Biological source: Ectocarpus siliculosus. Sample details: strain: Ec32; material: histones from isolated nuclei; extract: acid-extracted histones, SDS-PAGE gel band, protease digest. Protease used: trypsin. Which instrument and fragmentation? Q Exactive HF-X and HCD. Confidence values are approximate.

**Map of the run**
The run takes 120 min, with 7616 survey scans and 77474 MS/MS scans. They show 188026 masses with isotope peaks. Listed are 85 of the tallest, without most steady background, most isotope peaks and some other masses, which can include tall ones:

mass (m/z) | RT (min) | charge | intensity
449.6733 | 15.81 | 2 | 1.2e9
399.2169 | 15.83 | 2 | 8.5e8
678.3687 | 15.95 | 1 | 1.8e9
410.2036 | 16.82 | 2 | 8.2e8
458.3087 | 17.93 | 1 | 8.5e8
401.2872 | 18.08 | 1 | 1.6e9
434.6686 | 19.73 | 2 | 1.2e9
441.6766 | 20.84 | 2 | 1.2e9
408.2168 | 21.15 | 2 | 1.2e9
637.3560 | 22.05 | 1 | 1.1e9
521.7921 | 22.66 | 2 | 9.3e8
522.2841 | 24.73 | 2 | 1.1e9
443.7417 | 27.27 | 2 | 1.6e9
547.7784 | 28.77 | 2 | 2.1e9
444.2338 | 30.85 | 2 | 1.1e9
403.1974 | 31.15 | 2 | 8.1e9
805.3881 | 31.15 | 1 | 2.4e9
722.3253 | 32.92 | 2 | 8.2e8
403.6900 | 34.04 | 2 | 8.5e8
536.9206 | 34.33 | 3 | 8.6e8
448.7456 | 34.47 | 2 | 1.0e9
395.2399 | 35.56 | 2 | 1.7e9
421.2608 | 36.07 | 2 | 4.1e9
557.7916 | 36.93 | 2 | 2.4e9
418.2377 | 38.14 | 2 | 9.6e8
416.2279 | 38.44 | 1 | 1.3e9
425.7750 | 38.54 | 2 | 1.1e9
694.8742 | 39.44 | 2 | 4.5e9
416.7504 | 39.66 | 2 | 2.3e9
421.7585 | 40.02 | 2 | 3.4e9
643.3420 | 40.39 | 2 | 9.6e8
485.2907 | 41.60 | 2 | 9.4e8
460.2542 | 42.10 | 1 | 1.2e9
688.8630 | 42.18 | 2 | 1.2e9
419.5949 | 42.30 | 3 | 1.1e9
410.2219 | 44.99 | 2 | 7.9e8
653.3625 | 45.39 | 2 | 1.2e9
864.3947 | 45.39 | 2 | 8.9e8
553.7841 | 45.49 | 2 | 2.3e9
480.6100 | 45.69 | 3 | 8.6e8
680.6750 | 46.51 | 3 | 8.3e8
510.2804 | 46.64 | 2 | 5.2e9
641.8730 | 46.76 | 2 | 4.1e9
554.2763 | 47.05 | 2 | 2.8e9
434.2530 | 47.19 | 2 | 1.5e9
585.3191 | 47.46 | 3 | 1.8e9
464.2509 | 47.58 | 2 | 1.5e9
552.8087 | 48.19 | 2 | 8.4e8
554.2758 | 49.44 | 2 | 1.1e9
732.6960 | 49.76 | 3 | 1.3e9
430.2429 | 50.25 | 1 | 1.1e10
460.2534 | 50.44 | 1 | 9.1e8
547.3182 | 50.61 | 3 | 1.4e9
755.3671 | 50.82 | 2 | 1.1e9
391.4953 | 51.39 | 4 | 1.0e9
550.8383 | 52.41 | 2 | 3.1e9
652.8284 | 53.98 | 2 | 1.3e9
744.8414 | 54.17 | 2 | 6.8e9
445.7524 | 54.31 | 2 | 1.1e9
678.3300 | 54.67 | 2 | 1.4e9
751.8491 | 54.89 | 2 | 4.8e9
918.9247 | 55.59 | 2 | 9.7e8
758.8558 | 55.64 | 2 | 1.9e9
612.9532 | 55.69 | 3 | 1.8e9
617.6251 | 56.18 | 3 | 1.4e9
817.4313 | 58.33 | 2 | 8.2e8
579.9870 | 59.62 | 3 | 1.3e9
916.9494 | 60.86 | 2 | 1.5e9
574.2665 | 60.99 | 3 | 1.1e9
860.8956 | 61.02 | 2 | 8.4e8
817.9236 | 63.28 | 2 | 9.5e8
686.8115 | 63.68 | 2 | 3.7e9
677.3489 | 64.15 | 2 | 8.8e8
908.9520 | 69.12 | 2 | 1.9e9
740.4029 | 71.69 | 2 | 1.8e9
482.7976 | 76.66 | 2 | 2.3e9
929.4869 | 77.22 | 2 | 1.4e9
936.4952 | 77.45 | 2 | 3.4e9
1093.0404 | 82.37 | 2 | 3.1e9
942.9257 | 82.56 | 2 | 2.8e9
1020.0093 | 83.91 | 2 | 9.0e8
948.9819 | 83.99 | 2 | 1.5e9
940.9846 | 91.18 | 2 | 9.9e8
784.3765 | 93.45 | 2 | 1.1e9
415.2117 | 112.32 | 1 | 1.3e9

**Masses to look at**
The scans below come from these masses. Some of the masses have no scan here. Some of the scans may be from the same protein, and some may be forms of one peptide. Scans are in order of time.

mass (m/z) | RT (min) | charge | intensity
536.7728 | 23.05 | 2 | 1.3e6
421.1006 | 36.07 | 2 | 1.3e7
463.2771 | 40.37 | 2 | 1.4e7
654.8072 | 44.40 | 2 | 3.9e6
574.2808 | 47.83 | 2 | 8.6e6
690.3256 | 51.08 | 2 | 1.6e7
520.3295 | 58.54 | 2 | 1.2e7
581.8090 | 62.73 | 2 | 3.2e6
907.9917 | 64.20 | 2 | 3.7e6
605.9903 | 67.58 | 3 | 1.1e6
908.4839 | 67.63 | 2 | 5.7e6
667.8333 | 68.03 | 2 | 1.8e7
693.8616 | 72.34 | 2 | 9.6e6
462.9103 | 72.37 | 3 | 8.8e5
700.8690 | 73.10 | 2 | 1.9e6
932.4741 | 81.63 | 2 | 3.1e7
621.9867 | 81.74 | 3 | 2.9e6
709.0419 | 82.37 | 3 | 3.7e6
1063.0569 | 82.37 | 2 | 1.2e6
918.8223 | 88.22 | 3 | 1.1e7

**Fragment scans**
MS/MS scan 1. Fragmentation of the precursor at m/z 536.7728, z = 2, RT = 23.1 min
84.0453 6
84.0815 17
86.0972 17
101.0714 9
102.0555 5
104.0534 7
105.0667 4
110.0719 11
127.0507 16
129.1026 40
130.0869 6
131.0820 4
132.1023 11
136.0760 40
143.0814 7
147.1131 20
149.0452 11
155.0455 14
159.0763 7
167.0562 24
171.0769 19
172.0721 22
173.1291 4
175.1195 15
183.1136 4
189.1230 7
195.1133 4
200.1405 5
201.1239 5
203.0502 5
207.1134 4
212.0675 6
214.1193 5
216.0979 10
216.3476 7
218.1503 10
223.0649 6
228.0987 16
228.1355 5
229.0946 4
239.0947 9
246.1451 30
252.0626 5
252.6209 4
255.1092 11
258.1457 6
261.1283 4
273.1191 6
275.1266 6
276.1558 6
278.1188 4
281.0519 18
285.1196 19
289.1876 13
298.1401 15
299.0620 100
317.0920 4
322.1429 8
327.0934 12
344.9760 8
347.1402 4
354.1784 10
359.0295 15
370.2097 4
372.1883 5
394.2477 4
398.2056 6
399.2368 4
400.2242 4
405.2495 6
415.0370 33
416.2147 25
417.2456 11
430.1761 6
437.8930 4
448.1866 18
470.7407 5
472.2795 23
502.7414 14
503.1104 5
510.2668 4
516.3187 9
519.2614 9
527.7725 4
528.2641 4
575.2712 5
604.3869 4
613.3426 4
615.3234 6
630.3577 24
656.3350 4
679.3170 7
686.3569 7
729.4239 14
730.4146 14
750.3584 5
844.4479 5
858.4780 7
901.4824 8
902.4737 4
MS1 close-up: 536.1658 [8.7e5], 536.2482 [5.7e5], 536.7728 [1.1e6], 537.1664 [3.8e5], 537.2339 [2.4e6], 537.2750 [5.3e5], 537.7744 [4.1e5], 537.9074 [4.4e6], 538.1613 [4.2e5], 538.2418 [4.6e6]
Hits:
#1 GNGDVNVQAAK 99%
Source protein: NAD(P)-binding domain-containing protein (Esi_0008_0138, D7G711)
Marked peaks:
ion	m/z
y1	147.1131
y2	218.1503
y3	289.1876
y4	417.2456
y5	516.3187
y6	630.3577
y7	729.4239
y8	844.4479
y9	901.4824
b2	172.0721
b3	229.0946
y1-H2O	129.1026
y1-NH3	130.0869
y2-H2O	200.1405
y2-NH3	201.1239
y4-H2O	399.2368
y4-NH3	400.2242
b2-NH3	155.0455
b3-NH3	212.0675
b4-NH3	327.0934
precursor-H2O++	527.7725
precursor-NH3++	528.2641
imm Q-NH3	84.0453
imm K-NH3	84.0815
imm Q	101.0714

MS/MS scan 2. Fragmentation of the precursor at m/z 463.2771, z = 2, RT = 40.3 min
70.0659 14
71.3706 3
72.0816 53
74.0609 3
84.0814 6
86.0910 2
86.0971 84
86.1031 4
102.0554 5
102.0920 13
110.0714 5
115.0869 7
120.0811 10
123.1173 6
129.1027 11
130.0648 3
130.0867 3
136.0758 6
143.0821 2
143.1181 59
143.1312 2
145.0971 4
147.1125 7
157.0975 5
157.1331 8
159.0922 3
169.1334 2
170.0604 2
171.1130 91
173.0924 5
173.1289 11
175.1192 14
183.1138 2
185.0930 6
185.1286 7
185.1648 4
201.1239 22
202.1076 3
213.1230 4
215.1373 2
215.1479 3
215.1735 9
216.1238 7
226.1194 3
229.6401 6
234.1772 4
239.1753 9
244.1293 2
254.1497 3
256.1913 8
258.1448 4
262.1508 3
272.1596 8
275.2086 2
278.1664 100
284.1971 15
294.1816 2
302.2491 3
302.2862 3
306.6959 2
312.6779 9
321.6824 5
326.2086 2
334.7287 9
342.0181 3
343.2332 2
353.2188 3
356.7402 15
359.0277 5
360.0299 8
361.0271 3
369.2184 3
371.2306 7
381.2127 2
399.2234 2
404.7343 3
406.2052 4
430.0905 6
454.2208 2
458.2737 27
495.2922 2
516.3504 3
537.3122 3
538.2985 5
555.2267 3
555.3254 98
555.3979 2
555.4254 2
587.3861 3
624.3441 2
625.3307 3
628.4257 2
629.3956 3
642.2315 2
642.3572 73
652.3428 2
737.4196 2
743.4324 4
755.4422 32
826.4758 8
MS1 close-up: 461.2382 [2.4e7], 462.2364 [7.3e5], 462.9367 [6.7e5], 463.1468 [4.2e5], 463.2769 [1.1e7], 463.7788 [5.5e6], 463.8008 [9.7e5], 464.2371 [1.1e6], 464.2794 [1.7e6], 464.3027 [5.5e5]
Hits:
#1 VALSPPVSR 99%
Source protein: NAD(P)-binding domain-containing protein (Esi_0008_0138, D7G711)
Marked peaks:
ion	m/z
y1	175.1192
y2	262.1508
y4	458.2737
y4++	229.6401
y5	555.3254
y5++	278.1664
y6	642.3572
y6++	321.6824
y7	755.4422
y8	826.4758
b2	171.1130
b3	284.1971
b4	371.2306
y5-H2O	537.3122
y5-NH3	538.2985
y6-H2O	624.3441
y6-NH3	625.3307
y6-H2O++	312.6779
y7-H2O++	369.2184
y8-H2O++	404.7343
b4-H2O	353.2188
a2	143.1181
a4	343.2332
internal SP-CO	157.0975
internal AL-CO	157.1331
internal LS-CO	173.1289
internal LS-H2O	183.1138
internal SP	185.0930
internal AL	185.1286
internal LS	201.1239
internal ALS-H2O	254.1497
internal ALS	272.1596
internal PPV	294.1816
internal SPPV	381.2127
imm P	70.0659
imm V	72.0816
imm L/I	86.0971

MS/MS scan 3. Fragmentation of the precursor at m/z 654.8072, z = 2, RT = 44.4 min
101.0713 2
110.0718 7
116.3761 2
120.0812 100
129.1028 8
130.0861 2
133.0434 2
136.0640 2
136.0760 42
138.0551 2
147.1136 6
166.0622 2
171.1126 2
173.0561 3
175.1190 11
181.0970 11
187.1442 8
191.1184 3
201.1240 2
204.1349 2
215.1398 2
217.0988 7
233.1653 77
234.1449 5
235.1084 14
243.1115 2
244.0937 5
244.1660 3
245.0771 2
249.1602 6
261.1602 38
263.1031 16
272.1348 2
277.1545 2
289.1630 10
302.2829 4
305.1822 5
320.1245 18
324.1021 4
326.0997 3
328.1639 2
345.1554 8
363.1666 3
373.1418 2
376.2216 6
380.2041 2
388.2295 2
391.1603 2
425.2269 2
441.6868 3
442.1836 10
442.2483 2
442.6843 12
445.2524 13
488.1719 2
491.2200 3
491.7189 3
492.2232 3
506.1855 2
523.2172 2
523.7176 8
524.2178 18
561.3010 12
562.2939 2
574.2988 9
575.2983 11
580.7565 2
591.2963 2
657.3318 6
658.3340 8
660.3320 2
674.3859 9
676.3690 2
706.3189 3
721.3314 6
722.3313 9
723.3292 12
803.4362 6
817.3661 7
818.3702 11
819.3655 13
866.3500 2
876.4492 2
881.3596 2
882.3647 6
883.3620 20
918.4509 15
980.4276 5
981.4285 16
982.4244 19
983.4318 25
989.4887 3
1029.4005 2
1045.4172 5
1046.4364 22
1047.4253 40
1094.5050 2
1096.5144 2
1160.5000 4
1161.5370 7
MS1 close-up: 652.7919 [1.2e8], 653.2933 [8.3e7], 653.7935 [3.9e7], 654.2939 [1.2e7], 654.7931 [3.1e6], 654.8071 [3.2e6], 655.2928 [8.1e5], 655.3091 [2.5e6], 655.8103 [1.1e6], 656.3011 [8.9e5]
Hits:
#1 FDGADEINAAASK 99%
Source protein: NAD(P)-binding domain-containing protein (Esi_0008_0138, D7G711)
Marked peaks:
ion	m/z
y1	147.1136
y2	234.1449
y3	305.1822
y4	376.2216
y6	561.3010
y7	674.3859
y8	803.4362
y9	918.4509
y10	989.4887
y12	1161.5370
b2	263.1031
b3	320.1245
b4	391.1603
b5	506.1855
y1-H2O	129.1028
y1-NH3	130.0861
b5-H2O	488.1719
a2	235.1084
a4	363.1666
internal DGA	244.0937
internal NAAA	328.1639
imm F	120.0812

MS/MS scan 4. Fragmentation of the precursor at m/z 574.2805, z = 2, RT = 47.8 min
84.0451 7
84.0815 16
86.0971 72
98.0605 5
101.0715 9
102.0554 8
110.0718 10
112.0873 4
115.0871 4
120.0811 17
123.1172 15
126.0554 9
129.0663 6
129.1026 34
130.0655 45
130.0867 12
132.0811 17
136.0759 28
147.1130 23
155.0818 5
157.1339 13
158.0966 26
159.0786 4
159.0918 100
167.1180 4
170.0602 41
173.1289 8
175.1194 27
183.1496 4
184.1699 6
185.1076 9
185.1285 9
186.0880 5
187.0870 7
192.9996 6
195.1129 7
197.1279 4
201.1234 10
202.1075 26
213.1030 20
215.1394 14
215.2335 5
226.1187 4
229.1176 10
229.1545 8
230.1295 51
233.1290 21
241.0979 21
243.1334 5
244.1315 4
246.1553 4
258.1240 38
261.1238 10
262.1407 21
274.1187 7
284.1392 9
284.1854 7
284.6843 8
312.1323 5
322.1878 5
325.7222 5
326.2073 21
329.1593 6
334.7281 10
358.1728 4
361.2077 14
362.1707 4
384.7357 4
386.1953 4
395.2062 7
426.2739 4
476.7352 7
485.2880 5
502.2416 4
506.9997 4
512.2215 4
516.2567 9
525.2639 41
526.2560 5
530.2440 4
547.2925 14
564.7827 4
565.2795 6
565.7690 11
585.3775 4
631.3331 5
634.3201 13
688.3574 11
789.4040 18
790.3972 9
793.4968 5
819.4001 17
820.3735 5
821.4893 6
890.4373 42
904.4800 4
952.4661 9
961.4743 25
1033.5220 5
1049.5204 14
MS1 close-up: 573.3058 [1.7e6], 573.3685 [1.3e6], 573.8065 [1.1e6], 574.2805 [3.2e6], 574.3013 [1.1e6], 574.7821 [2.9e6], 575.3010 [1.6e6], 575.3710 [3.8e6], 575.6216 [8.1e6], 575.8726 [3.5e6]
Hits:
#1 WAAGQSWVDK 99%
Source protein: NAD(P)-binding domain-containing protein (Esi_0008_0138, D7G711)
Marked peaks:
ion	m/z
y1	147.1130
y2	262.1407
y3	361.2077
y4	547.2925
y5	634.3201
y7	819.4001
y8	890.4373
y9	961.4743
b2	258.1240
b3	329.1593
y1-H2O	129.1026
y1-NH3	130.0867
y2-H2O	244.1315
a2	230.1295
precursor-H2O++	565.2795
precursor-NH3++	565.7690
imm Q-NH3	84.0451
imm K-NH3	84.0815
imm Q	101.0715
imm W	159.0918

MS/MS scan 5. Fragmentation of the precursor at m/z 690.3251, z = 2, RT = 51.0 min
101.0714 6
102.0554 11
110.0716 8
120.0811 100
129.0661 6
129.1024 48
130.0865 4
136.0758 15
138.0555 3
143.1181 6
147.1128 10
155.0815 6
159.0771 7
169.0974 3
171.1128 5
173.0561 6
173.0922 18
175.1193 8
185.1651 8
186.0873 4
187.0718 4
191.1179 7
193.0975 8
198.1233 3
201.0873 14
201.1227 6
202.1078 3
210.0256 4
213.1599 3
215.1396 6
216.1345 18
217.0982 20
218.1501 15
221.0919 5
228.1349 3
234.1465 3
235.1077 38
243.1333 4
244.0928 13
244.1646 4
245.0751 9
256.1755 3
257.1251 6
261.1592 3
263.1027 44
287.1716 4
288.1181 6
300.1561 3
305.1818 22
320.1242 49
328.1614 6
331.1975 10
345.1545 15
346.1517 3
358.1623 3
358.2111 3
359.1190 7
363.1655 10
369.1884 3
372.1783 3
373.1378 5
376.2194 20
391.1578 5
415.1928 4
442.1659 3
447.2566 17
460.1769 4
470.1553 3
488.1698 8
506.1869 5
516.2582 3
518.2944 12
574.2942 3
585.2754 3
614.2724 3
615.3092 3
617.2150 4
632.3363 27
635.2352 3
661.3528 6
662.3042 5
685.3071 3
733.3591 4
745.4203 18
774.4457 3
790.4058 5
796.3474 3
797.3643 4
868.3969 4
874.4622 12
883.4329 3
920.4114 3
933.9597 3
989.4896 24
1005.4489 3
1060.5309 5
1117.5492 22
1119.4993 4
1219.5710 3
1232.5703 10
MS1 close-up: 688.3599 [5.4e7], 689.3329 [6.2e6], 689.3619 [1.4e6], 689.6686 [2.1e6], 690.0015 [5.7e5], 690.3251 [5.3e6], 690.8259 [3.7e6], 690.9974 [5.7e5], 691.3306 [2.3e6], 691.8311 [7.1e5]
Compared with scan 3, the neutral mass is about 71.04 Da heavier. Shared peaks include that scan's b2, b3, b4 and b5. Moved by the same mass: that scan's y1 to 218.1501 (y2 here), y2 to 305.1818 (y3 here), y3 to 376.2194 (y4 here), y4 to 447.2566 (y5 here), y6 to 632.3363 (y7 here).
Hits:
#1 FDGADEINAAASKA 99%
Source protein: NAD(P)-binding domain-containing protein (Esi_0008_0138, D7G711)
Marked peaks:
ion	m/z
y2	218.1501
y3	305.1818
y4	376.2194
y5	447.2566
y6	518.2944
y7	632.3363
y8	745.4203
y9	874.4622
y10	989.4896
y11	1060.5309
y12	1117.5492
y13	1232.5703
b2	263.1027
b3	320.1242
b4	391.1578
b5	506.1869
b6	635.2352
y2-NH3	201.1227
y3-H2O	287.1716
y4-H2O	358.2111
y7-NH3	615.3092
b6-H2O	617.2150
a2	235.1077
a4	363.1655
internal GA-CO	101.0714
internal GA	129.0661
internal AS	159.0771
internal DG	173.0561
internal NA	186.0873
internal AD	187.0718
internal SK-H2O	198.1233
internal EI-CO	215.1396
internal SK	216.1345
internal IN	228.1349
internal EI	243.1333
internal DGA	244.0928
internal DE	245.0751
internal NAA	257.1251
internal NAAA	328.1614
internal DEI	358.1623
internal DGAD	359.1190
internal GADE	373.1378
imm E	102.0554
imm F	120.0811

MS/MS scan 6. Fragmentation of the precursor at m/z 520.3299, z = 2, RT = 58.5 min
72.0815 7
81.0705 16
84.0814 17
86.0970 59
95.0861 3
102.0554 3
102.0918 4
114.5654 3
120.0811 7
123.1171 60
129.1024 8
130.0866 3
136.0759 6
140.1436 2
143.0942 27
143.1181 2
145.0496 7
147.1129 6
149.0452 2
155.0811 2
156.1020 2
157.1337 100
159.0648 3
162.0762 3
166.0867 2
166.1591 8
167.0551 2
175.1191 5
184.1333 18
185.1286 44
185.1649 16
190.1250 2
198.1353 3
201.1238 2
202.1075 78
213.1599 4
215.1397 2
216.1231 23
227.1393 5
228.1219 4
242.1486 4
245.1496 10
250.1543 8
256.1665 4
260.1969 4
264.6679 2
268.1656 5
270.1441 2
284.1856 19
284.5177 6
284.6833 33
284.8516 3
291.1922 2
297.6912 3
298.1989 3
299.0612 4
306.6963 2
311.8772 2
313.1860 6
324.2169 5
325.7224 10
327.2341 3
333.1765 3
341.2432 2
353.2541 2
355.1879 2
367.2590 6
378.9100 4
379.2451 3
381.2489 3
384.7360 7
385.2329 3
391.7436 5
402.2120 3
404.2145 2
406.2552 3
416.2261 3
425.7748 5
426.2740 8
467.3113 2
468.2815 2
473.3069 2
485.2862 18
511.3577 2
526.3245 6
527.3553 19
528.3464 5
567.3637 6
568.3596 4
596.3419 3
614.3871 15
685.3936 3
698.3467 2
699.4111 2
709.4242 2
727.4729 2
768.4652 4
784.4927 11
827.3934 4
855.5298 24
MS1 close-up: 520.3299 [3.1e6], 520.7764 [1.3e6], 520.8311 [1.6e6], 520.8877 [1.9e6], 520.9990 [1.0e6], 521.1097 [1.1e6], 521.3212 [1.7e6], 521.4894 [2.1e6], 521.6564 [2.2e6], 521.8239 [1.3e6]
Hits:
#1 AIAGISPGLIK 99%
Source protein: NAD(P)-binding domain-containing protein (Esi_0008_0138, D7G711)
Marked peaks:
ion	m/z
y1	147.1129
y2	260.1969
y5	527.3553
y6	614.3871
y7	727.4729
y8	784.4927
y9	855.5298
b2	185.1286
b3	256.1665
b4	313.1860
b5	426.2740
y1-H2O	129.1024
y1-NH3	130.0866
a2	157.1337
internal IAG	242.1486
internal PGL	268.1656
internal PGLI	381.2489
imm K-NH3	84.0814
imm L/I	86.0970
Probable second peptide in the scan: VIEFFAGEK [z=2] - b2 213.1599, y3 333.1765, y4 404.2145, y6 698.3467, y7 827.3934

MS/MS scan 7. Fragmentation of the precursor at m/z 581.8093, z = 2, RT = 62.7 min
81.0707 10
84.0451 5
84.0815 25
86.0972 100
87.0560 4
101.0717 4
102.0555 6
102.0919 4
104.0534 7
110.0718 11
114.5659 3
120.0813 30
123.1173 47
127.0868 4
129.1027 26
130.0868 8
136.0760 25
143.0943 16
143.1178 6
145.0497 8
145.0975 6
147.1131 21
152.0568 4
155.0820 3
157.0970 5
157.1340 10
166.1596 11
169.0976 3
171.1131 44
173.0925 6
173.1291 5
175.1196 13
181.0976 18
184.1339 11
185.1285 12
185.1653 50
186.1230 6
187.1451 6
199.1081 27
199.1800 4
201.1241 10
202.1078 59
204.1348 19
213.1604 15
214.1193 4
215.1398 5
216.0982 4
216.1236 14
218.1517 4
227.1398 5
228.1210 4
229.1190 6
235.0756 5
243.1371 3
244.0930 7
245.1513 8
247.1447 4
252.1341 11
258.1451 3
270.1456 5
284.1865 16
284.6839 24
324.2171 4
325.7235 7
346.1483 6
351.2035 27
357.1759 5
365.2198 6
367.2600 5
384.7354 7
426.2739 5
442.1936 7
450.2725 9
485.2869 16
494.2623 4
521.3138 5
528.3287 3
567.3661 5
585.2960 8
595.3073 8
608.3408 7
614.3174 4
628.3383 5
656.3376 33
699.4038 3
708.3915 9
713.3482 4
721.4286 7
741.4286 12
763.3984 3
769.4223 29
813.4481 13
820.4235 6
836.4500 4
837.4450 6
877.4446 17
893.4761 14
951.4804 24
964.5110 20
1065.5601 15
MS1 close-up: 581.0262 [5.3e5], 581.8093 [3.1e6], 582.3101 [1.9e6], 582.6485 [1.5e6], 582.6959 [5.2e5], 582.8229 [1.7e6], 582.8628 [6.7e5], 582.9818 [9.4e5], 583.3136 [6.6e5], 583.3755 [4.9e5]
Hits:
#1 PTAGDLSAVFGK 99%
Source protein: NAD(P)-binding domain-containing protein (Esi_0008_0138, D7G711)
Marked peaks:
ion	m/z
y1	147.1131
y2	204.1348
y3	351.2035
y4	450.2725
y5	521.3138
y6	608.3408
y7	721.4286
y8	836.4500
y9	893.4761
y10	964.5110
y11	1065.5601
b2	199.1081
b3	270.1456
b5	442.1936
b8	713.3482
y1-H2O	129.1027
y1-NH3	130.0868
y2-H2O	186.1230
b2-H2O	181.0976
b3-H2O	252.1341
a2	171.1131
internal AGD	244.0930
internal SAV	258.1451
internal AGDL	357.1759
imm K-NH3	84.0815
imm L/I	86.0972
imm F	120.0813

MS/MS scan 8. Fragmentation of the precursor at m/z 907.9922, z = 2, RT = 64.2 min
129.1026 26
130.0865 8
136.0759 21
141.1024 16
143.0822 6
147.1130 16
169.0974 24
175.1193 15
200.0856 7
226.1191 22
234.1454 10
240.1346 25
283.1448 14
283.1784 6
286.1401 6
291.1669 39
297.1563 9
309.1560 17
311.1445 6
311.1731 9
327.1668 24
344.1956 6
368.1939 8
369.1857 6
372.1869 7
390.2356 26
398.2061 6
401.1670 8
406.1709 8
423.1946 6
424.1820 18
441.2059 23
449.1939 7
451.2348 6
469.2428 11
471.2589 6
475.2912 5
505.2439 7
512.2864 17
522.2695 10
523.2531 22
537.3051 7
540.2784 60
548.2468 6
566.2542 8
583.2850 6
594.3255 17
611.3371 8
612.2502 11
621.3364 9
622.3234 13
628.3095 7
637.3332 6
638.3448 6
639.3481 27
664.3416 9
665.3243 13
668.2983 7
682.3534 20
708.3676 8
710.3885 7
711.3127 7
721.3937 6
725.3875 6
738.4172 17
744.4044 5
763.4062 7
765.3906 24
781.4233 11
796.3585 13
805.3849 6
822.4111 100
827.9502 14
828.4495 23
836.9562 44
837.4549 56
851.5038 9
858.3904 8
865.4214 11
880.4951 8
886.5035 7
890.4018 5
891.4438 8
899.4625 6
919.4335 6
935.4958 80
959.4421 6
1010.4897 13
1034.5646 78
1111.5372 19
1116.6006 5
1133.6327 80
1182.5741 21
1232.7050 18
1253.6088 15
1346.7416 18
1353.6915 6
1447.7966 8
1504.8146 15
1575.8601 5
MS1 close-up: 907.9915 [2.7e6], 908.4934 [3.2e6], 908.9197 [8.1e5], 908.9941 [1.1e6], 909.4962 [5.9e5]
Hits:
#1 AAPAGTNVVVLGGNGFVGSK 99%
Source protein: NAD(P)-binding domain-containing protein (Esi_0008_0138, D7G711)
Marked peaks:
ion	m/z
y1	147.1130
y2	234.1454
y3	291.1669
y4	390.2356
y5	537.3051
y6	594.3255
y7	708.3676
y8	765.3906
y9	822.4111
y10	935.4958
y11	1034.5646
y12	1133.6327
y13	1232.7050
y14	1346.7416
y15	1447.7966
y16	1504.8146
y17	1575.8601
y18++	836.9562
b2	143.0822
b3	240.1346
b4	311.1731
b5	368.1939
b6	469.2428
b7	583.2850
b8	682.3534
b9	781.4233
b10	880.4951
y1-H2O	129.1026
y1-NH3	130.0865
y9-NH3	805.3849
y12-NH3	1116.6006
y16-NH3++	744.4044
y18-H2O++	827.9502
y18-NH3++	828.4495
b6-H2O	451.2348
b7-NH3	566.2542
b8-H2O	664.3416
b8-NH3	665.3243
b9-H2O	763.4062
a4	283.1784
internal AP-CO	141.1024
internal AP	169.0974
internal PAG	226.1191
internal APAG	297.1563
internal PAGT	327.1668
internal GTNV	372.1869
internal PAGTNV	540.2784
y18++ isotope	837.4549
Probable second peptide in the scan: DGIDYAATTIQSNYER [z=2] - y1 175.1193, b3 286.1401, b4 401.1670, y5 668.2983, y6 796.3585, y8 1010.4897, y9 1111.5372, y10 1182.5741, y11 1253.6088

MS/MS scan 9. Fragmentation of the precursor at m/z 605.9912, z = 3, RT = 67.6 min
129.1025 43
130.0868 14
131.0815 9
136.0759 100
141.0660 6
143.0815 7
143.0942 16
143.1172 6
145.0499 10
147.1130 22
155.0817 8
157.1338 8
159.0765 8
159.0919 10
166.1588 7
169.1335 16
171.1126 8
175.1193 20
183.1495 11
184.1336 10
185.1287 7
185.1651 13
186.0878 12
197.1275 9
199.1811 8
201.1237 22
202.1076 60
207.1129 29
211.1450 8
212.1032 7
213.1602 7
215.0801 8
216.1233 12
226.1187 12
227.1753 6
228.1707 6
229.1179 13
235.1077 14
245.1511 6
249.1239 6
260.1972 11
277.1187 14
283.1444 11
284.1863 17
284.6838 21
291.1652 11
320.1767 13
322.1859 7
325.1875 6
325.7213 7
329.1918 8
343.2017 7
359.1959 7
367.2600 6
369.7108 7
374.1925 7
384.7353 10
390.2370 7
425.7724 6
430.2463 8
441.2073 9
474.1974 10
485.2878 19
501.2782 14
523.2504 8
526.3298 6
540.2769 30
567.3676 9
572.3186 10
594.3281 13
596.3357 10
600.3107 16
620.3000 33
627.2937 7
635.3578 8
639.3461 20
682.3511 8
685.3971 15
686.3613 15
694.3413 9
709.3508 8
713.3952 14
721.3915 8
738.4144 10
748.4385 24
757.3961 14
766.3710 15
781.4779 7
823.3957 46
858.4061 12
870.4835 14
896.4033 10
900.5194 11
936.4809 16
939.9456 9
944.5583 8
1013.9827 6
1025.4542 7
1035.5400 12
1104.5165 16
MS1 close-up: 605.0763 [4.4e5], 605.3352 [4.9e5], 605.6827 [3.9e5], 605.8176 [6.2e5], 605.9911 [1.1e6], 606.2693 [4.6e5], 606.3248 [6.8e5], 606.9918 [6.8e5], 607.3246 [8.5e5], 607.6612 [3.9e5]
Compared with scan 8, the neutral mass is about 0.98 Da heavier. The peaks in common include that scan's b2, b8, y1, y3, y4 and y6. Moved by the same mass: that scan's y7 to 709.3508, y8 to 766.3710, y9 to 823.3957, y10 to 936.4809, y11 to 1035.5400.
Hits:
#1 AAPAGTNVVVLGGN[Deamidated]GFVGSK 90%
Source protein: NAD(P)-binding domain-containing protein (Esi_0008_0138, D7G711)
Marked peaks:
ion	m/z
y1	147.1130
y3	291.1652
y4	390.2370
y6	594.3281
y7	709.3508
y8	766.3710
y9	823.3957
y10	936.4809
y11	1035.5400
b2	143.0815
b8	682.3511
y1-H2O	129.1025
y1-NH3	130.0868
precursor-NH3+++	600.3107

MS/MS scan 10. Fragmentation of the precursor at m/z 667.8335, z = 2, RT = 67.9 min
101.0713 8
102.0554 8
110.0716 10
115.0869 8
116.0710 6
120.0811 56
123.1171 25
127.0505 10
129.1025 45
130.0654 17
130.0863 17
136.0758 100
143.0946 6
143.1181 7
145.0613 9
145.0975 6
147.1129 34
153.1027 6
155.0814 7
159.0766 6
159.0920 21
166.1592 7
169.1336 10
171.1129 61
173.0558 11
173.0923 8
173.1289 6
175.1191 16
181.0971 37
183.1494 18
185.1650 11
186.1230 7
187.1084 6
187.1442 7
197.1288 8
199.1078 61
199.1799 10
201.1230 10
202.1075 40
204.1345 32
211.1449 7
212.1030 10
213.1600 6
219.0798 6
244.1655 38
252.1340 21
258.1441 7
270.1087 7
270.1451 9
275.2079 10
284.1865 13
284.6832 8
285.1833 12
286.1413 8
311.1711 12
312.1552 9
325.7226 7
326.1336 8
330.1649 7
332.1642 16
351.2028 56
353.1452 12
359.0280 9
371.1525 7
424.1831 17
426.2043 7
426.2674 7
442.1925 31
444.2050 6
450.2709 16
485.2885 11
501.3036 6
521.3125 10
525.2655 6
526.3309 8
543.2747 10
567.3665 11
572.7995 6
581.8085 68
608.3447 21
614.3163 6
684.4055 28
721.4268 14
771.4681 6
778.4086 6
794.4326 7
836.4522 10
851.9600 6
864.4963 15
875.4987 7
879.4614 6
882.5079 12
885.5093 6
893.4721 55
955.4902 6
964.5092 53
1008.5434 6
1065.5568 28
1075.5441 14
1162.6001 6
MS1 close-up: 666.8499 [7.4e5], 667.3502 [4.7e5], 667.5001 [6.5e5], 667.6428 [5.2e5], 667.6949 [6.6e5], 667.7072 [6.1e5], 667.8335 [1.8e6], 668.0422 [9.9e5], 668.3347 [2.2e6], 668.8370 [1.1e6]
Compared with scan 7, the neutral mass is about 172.05 Da heavier. Recurring here: that scan's y4, y5, y6, y7, y8, y9, y10 and y11. Shifted by that mass: scan 7's b2 to 371.1525 (b4 here), b3 to 442.1925 (b5 here).
Hits:
#1 GDPTAGDLSAVFGK 99%
Source protein: NAD(P)-binding domain-containing protein (Esi_0008_0138, D7G711)
Marked peaks:
ion	m/z
y1	147.1129
y2	204.1345
y3	351.2028
y4	450.2709
y5	521.3125
y6	608.3447
y7	721.4268
y8	836.4522
y9	893.4721
y10	964.5092
y11	1065.5568
y12	1162.6001
y12++	581.8085
b2	173.0558
b3	270.1087
b4	371.1525
b5	442.1925
y1-H2O	129.1025
y1-NH3	130.0863
y2-H2O	186.1230
y2-NH3	187.1084
y12-H2O++	572.7995
b4-H2O	353.1452
b5-H2O	424.1831
a2	145.0613
internal PTA-H2O	252.1340
internal SAV	258.1441
internal PTA	270.1451
internal GDL	286.1413
imm F	120.0811

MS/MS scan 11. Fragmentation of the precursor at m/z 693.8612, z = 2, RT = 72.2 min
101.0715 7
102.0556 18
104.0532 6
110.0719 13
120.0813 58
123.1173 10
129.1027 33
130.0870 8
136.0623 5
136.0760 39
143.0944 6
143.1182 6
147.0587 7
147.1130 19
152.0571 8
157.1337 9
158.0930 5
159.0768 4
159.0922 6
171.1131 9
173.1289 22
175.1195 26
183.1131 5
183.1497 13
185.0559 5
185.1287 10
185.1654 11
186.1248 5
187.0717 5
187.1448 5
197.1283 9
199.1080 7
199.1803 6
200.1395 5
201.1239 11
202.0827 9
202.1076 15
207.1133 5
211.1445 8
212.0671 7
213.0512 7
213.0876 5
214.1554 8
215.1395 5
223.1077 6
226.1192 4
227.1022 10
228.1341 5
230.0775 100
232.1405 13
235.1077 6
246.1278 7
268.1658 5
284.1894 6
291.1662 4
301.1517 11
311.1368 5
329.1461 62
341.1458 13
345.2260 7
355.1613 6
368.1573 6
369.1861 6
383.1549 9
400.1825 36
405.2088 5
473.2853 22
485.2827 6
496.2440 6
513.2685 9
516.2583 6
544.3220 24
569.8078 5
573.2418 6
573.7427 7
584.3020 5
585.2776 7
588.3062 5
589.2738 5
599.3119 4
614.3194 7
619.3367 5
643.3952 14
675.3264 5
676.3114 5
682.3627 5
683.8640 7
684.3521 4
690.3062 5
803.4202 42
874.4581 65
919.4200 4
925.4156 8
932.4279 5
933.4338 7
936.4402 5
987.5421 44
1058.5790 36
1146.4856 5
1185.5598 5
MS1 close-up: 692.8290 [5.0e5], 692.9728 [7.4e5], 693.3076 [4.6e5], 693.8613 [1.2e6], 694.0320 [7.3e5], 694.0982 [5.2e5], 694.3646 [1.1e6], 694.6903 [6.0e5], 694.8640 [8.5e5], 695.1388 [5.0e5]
Hits:
#1 DNVALAC[Carbamidomethyl]VAGALGR 99%
Source protein: NAD(P)-binding domain-containing protein (Esi_0008_0138, D7G711)
Marked peaks:
ion	m/z
y1	175.1195
y2	232.1405
y3	345.2260
y5	473.2853
y6	544.3220
y7	643.3952
y8	803.4202
y9	874.4581
y10	987.5421
y11	1058.5790
b2	230.0775
b3	329.1461
b4	400.1825
b5	513.2685
b6	584.3020
y1-NH3	158.0930
b2-H2O	212.0671
b2-NH3	213.0512
b3-H2O	311.1368
b4-NH3	383.1549
b5-NH3	496.2440
a2	202.0827
a3	301.1517
internal VA-CO	143.1182
internal AL-CO	157.1337
internal VA	171.1131
internal AL	185.1287
internal VAG	228.1341

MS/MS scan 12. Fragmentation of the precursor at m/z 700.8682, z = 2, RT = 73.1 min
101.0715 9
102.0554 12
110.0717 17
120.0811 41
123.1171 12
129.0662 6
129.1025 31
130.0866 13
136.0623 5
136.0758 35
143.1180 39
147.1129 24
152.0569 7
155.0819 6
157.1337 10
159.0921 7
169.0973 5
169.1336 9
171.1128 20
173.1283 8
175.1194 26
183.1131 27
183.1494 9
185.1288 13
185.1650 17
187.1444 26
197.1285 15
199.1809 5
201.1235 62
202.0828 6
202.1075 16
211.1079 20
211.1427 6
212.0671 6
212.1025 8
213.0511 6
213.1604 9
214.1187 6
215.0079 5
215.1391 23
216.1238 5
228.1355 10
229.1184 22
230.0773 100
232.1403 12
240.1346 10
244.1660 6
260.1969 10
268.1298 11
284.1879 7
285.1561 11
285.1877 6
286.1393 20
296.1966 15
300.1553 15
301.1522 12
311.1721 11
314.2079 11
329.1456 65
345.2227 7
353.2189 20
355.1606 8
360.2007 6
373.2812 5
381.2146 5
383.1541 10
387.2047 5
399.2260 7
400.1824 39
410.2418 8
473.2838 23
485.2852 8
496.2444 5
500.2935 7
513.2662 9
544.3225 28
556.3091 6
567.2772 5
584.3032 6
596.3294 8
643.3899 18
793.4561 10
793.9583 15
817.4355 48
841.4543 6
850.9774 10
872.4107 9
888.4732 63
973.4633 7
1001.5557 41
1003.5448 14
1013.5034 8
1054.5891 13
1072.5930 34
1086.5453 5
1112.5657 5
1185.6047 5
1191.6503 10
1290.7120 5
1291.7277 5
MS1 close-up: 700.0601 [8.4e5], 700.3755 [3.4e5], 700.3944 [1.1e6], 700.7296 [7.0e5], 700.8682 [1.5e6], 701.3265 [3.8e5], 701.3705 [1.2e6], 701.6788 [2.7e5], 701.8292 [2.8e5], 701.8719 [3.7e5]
Compared with scan 11, this peptide measures about 14.01 Da heavier. Recurring here: scan 11's b5, b6, y1, y2, y3, y5, y6 and y7. Moved by the same mass: that scan's y8 to 817.4355, y9 to 888.4732, y10 to 1001.5557, y11 to 1072.5930.
Hits:
#1 DNVALAC[Propionamide]VAGALGR 90%
Source protein: NAD(P)-binding domain-containing protein (Esi_0008_0138, D7G711)
Marked peaks:
ion	m/z
y1	175.1194
y2	232.1403
y3	345.2227
y5	473.2838
y6	544.3225
y7	643.3899
y8	817.4355
y9	888.4732
y10	1001.5557
y11	1072.5930
b2	230.0773
b3	329.1456
b4	400.1824
b5	513.2662
b6	584.3032
b2-H2O	212.0671
b2-NH3	213.0511
b4-NH3	383.1541
b5-NH3	496.2444
b6-NH3	567.2772
a2	202.0828
a3	301.1522
a6	556.3091
internal VAG	228.1355
internal NVA	285.1561

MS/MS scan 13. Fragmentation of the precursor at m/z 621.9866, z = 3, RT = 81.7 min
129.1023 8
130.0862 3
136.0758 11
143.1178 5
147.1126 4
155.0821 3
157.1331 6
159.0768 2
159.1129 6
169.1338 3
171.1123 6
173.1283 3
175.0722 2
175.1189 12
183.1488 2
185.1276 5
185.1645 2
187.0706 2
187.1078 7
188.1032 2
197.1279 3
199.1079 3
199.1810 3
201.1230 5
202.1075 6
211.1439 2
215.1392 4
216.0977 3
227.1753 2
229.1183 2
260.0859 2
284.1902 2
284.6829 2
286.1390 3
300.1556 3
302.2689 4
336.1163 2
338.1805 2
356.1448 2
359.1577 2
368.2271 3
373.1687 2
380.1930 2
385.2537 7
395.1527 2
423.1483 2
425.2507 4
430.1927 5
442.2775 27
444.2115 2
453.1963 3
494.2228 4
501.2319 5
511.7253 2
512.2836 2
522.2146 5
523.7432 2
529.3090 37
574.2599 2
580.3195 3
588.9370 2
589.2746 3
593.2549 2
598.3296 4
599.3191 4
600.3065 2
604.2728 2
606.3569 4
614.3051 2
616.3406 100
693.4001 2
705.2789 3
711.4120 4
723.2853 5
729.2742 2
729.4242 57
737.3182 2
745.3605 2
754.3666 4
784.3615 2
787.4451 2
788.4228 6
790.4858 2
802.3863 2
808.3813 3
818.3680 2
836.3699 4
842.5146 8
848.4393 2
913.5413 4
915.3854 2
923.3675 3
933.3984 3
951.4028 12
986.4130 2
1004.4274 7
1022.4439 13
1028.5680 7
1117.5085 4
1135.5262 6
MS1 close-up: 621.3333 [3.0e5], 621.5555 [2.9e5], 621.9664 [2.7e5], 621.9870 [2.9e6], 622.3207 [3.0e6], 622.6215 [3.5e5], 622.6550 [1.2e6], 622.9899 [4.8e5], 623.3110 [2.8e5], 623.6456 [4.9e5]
Hits:
#1 VSDGYGSGIDALLSSGPIR 99%
Source protein: NAD(P)-binding domain-containing protein (Esi_0008_0138, D7G711)
Marked peaks:
ion	m/z
y1	175.1189
y3	385.2537
y4	442.2775
y5	529.3090
y6	616.3406
y7	729.4242
y8	842.5146
y9	913.5413
y10	1028.5680
b2	187.1078
b4	359.1577
b5	522.2146
b8	723.2853
b9	836.3699
b10	951.4028
b11	1022.4439
b12	1135.5262
y3-NH3	368.2271
y4-NH3	425.2507
y5-NH3	512.2836
y6-H2O	598.3296
y6-NH3	599.3191
y6-NH3++	300.1556
y7-H2O	711.4120
b8-H2O	705.2789
b9-H2O	818.3680
b10-H2O	933.3984
b11-H2O	1004.4274
b12-H2O	1117.5085
a2	159.1129
a5	494.2228
a9	808.3813
internal GI-CO	143.1178
internal GP	155.0821
internal AL-CO	157.1331
internal DA-CO	159.0768
internal GI	171.1123
internal LS-CO	173.1283
internal SS	175.0722
internal PI-CO	183.1488
internal AL	185.1276
internal DA	187.0706
internal LL-CO	199.1810
internal LS	201.1230
internal PI	211.1439
internal LL	227.1753
internal ID	229.1183
internal SDG	260.0859
internal GID	286.1390
internal DGY	336.1163
internal SGID	373.1687
internal SDGY	423.1483
imm Y	136.0758

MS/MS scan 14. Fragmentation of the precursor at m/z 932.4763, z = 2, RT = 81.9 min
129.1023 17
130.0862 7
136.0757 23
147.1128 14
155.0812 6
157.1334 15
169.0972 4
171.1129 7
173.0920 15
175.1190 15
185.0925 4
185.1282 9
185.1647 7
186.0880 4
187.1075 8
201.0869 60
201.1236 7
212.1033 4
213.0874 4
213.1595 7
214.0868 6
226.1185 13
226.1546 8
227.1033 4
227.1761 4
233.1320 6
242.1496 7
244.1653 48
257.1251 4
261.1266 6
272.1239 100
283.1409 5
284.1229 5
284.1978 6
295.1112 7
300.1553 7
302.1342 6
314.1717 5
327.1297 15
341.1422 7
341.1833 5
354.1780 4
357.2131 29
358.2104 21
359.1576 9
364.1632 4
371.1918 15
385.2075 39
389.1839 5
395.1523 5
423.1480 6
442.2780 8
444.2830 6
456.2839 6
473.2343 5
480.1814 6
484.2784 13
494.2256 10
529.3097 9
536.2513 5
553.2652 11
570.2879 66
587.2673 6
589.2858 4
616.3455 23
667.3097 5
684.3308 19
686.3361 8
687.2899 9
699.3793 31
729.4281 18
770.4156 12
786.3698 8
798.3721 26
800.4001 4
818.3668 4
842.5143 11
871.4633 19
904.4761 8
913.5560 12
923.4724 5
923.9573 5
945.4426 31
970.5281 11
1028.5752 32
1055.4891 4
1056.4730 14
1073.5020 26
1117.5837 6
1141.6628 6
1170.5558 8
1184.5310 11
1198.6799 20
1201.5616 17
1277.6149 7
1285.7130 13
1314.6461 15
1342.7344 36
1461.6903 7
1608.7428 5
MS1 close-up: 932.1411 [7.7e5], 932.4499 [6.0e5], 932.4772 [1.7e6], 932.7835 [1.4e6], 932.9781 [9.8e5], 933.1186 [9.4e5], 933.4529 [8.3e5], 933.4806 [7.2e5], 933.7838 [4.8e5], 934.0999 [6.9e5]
The same neutral mass as scan 13, at another charge and at about the same time. The peaks in common include scan 13's y1, y4, y5, y6, y7, y8, y9 and y10.
Hits:
#1 VSDGYGSGIDALLSSGPIR 99%
Source protein: NAD(P)-binding domain-containing protein (Esi_0008_0138, D7G711)
Marked peaks:
ion	m/z
y1	175.1190
y4	442.2780
y5	529.3097
y6	616.3455
y7	729.4281
y8	842.5143
y9	913.5560
y10	1028.5752
y11	1141.6628
y12	1198.6799
y13	1285.7130
y14	1342.7344
b2	187.1075
b3	302.1342
b4	359.1576
b2-H2O	169.0972
b3-H2O	284.1229
b4-H2O	341.1422
b9-H2O	818.3668
b16-H2O	1461.6903
precursor-H2O++	923.4724
precursor-NH3++	923.9573
internal IDA	300.1553
imm Y	136.0757

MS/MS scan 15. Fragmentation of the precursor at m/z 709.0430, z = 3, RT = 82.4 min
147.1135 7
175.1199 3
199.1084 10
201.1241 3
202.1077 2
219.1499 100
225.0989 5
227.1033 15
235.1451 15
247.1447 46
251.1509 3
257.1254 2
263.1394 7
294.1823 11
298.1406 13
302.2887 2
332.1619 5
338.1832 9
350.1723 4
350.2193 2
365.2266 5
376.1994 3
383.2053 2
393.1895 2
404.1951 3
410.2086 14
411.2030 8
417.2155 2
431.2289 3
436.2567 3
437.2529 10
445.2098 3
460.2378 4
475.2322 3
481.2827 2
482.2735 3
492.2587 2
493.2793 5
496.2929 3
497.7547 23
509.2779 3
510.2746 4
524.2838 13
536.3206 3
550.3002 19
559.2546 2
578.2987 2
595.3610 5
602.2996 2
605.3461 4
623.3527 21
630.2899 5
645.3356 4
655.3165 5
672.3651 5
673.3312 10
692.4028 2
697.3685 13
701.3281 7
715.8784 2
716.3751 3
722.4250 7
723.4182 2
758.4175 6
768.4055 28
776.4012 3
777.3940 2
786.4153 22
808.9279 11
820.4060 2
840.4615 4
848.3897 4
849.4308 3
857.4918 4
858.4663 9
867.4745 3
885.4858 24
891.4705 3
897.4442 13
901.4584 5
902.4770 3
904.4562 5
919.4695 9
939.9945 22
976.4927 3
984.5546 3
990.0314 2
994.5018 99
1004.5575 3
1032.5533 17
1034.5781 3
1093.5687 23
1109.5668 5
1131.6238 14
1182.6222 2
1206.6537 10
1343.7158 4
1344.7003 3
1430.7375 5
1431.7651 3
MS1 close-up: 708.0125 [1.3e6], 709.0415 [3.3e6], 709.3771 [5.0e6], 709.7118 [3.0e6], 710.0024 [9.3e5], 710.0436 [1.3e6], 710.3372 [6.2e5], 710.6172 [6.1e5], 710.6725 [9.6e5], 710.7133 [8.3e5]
Hits:
#1 FVYVSVSHLVPEAFGGAAFK 99%
Source protein: NAD(P)-binding domain-containing protein (Esi_0008_0138, D7G711)
Marked peaks:
ion	m/z
y1	147.1135
y2	294.1823
y4	436.2567
y5	493.2793
y6	550.3002
y7	697.3685
y8	768.4055
y9	897.4442
y10	994.5018
y10++	497.7547
y11	1093.5687
y12	1206.6537
y13	1343.7158
y13++	672.3651
y14	1430.7375
y14++	715.8784
y16++	808.9279
y17++	858.4663
y18++	939.9945
b2	247.1447
b3	410.2086
b4	509.2779
b8	919.4695
b8++	460.2378
b9	1032.5533
b10	1131.6238
y10-H2O	976.4927
b5-H2O	578.2987
b8-H2O	901.4584
a2	219.1499
a4	481.2827
a8	891.4705
a9	1004.5575
internal PE-CO	199.1084
internal SH	225.0989
internal PE	227.1033
internal VY-CO	235.1451
internal HL	251.1509
internal GGAA	257.1254
internal VY	263.1394
internal PEA	298.1406
internal YVS-H2O	332.1619
internal SHL	338.1832
internal YVS	350.1723
internal HLV	350.2193
internal SVSH	411.2030
internal VSHL	437.2529
internal PEAF	445.2098
internal PEAFGG	559.2546
y14++ isotope	716.3751

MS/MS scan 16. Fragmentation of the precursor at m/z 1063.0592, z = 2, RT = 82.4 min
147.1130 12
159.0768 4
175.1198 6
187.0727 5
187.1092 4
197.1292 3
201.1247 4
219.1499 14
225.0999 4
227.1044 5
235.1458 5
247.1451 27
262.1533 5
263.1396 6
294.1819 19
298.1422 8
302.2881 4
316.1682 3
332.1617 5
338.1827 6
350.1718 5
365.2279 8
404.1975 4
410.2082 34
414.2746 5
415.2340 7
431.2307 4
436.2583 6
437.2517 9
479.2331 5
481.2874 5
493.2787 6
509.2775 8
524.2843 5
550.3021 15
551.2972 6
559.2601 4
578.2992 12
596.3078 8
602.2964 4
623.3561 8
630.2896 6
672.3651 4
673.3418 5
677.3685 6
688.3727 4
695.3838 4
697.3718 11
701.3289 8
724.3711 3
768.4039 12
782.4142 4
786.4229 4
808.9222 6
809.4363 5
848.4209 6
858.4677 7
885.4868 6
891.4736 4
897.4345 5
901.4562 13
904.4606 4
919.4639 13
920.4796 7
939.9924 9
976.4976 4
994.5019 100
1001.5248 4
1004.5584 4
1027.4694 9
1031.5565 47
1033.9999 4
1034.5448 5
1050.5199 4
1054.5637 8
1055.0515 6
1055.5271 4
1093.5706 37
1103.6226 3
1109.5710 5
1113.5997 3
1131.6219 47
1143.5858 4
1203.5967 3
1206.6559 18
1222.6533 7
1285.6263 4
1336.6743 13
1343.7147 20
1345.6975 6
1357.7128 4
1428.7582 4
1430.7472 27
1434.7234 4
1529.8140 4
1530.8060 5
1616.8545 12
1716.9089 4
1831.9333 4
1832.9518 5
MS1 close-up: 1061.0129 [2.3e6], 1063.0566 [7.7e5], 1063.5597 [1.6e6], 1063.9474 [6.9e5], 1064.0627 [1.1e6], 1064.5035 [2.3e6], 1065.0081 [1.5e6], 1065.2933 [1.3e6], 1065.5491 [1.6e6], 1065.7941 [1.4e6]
The same neutral mass as scan 15, in a different charge state and at about the same time. Recurring here: scan 15's y11, y12, y13, y13++, y14, y16++, y17++ and y18++.
Hits:
#1 FVYVSVSHLVPEAFGGAAFK 99%
Source protein: NAD(P)-binding domain-containing protein (Esi_0008_0138, D7G711)
Marked peaks:
ion	m/z
y1	147.1130
y2	294.1819
y4	436.2583
y5	493.2787
y6	550.3021
y7	697.3718
y8	768.4039
y10	994.5019
y11	1093.5706
y12	1206.6559
y13	1343.7147
y13++	672.3651
y14	1430.7472
y15	1529.8140
y16	1616.8545
y16++	808.9222
y17++	858.4677
y18++	939.9924
b2	247.1451
b3	410.2082
b4	509.2775
b5	596.3078
b6	695.3838
b7	782.4142
b8	919.4639
b10	1131.6219
b12	1357.7128
b13	1428.7582
b18	1831.9333
y10-H2O	976.4976
b5-H2O	578.2992
b6-H2O	677.3685
b8-H2O	901.4562
b10-H2O	1113.5997
a2	219.1499
a8	891.4736
a10	1103.6226
precursor-NH3++	1054.5637
internal VS	187.1092
internal VP	197.1292
internal SH	225.0999
internal PE	227.1044
internal VY-CO	235.1458
internal VY	263.1396
internal PEA	298.1422
internal YVS-H2O	332.1617
internal SHL	338.1827
internal YVS	350.1718
internal VSHL	437.2517
y15 isotope	1530.8060
b18 isotope	1832.9518

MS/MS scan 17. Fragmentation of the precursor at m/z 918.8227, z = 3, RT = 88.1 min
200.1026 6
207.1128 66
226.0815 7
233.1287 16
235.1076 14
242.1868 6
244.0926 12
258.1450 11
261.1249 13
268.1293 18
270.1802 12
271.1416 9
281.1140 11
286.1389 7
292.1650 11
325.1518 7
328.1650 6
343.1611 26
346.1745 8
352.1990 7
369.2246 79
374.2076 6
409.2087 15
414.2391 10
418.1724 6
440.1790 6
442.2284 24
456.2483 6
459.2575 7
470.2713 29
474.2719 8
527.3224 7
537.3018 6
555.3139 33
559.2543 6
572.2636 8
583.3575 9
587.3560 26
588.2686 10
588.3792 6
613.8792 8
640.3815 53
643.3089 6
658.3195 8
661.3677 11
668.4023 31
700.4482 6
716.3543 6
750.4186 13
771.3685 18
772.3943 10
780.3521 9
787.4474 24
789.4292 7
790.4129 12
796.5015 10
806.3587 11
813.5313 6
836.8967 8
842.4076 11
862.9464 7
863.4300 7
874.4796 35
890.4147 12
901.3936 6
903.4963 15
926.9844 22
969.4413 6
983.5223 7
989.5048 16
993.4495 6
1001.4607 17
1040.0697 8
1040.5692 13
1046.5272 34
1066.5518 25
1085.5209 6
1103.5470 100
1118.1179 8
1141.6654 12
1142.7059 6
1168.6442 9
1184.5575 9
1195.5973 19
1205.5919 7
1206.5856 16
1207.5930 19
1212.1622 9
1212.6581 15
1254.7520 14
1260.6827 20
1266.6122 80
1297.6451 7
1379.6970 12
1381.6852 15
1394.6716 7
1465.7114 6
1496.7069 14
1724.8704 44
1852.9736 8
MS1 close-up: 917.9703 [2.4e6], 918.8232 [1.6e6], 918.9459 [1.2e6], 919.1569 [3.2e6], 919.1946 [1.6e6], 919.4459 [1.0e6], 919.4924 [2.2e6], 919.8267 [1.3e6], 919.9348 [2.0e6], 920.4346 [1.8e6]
Hits:
#1 SFPSTGVLIKPTFIYGGDSFGLTPPR 99%
Source protein: NAD(P)-binding domain-containing protein (Esi_0008_0138, D7G711)
Marked peaks:
ion	m/z
y3	369.2246
y4	470.2713
y5	583.3575
y6	640.3815
y7	787.4474
y8	874.4796
y9	989.5048
y10	1046.5272
y11	1103.5470
y12	1266.6122
y13	1379.6970
y16	1724.8704
y16++	862.9464
y17	1852.9736
y17++	926.9844
y18++	983.5223
y19++	1040.0697
y21++	1118.1179
y22++	1168.6442
y23++	1212.1622
y24++	1260.6827
b2	235.1076
y3-NH3	352.1990
b6-H2O	559.2543
b7-H2O	658.3195
a2	207.1128
internal IK	242.1868
internal TGV	258.1450
internal PST-H2O	268.1293
internal GVL	270.1802
internal PST	286.1389
internal PTF-H2O	328.1650
internal PSTG	343.1611
internal PTF	346.1745
internal PSTGV	442.2284
internal PTFI	459.2575
internal KPTF	474.2719
internal PSTGVL	555.3139
y19++ isotope	1040.5692
y23++ isotope	1212.6581

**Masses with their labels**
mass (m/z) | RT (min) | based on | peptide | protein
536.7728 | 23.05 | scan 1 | GNGDVNVQAAK | NAD(P)-binding domain-containing protein (D7G711)
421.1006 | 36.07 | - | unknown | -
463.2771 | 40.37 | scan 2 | VALSPPVSR | NAD(P)-binding domain-containing protein (D7G711)
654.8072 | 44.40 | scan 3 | FDGADEINAAASK | NAD(P)-binding domain-containing protein (D7G711)
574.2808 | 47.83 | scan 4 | WAAGQSWVDK | NAD(P)-binding domain-containing protein (D7G711)
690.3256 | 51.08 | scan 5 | FDGADEINAAASKA | NAD(P)-binding domain-containing protein (D7G711)
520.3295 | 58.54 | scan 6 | AIAGISPGLIK | NAD(P)-binding domain-containing protein (D7G711)
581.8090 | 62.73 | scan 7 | PTAGDLSAVFGK | NAD(P)-binding domain-containing protein (D7G711)
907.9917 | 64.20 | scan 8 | AAPAGTNVVVLGGNGFVGSK | NAD(P)-binding domain-containing protein (D7G711)
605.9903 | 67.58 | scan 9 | AAPAGTNVVVLGGN[Deamidated]GFVGSK | NAD(P)-binding domain-containing protein (D7G711)
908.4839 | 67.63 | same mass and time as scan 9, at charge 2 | AAPAGTNVVVLGGN[Deamidated]GFVGSK | NAD(P)-binding domain-containing protein (D7G711)
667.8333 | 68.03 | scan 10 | GDPTAGDLSAVFGK | NAD(P)-binding domain-containing protein (D7G711)
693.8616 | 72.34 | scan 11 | DNVALAC[Carbamidomethyl]VAGALGR | NAD(P)-binding domain-containing protein (D7G711)
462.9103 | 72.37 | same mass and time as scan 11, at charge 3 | DNVALAC[Carbamidomethyl]VAGALGR | NAD(P)-binding domain-containing protein (D7G711)
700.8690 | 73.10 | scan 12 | DNVALAC[Propionamide]VAGALGR | NAD(P)-binding domain-containing protein (D7G711)
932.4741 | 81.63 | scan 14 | VSDGYGSGIDALLSSGPIR | NAD(P)-binding domain-containing protein (D7G711)
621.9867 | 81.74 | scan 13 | VSDGYGSGIDALLSSGPIR | NAD(P)-binding domain-containing protein (D7G711)
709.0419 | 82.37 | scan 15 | FVYVSVSHLVPEAFGGAAFK | NAD(P)-binding domain-containing protein (D7G711)
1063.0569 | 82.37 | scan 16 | FVYVSVSHLVPEAFGGAAFK | NAD(P)-binding domain-containing protein (D7G711)
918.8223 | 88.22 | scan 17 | SFPSTGVLIKPTFIYGGDSFGLTPPR | NAD(P)-binding domain-containing protein (D7G711)

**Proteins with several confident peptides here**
- Scans 1, 2, 3, 4, 5, 6, 7, 8, 9, 10, 11, 12, 13, 14, 15, 16 and 17: 13 peptides of NAD(P)-binding domain-containing protein (Esi_0008_0138, D7G711). These scans cover residues 96-115, 140-149, 155-168, 189-199, 209-228, 244-322 and 328-341 of its 341 residues.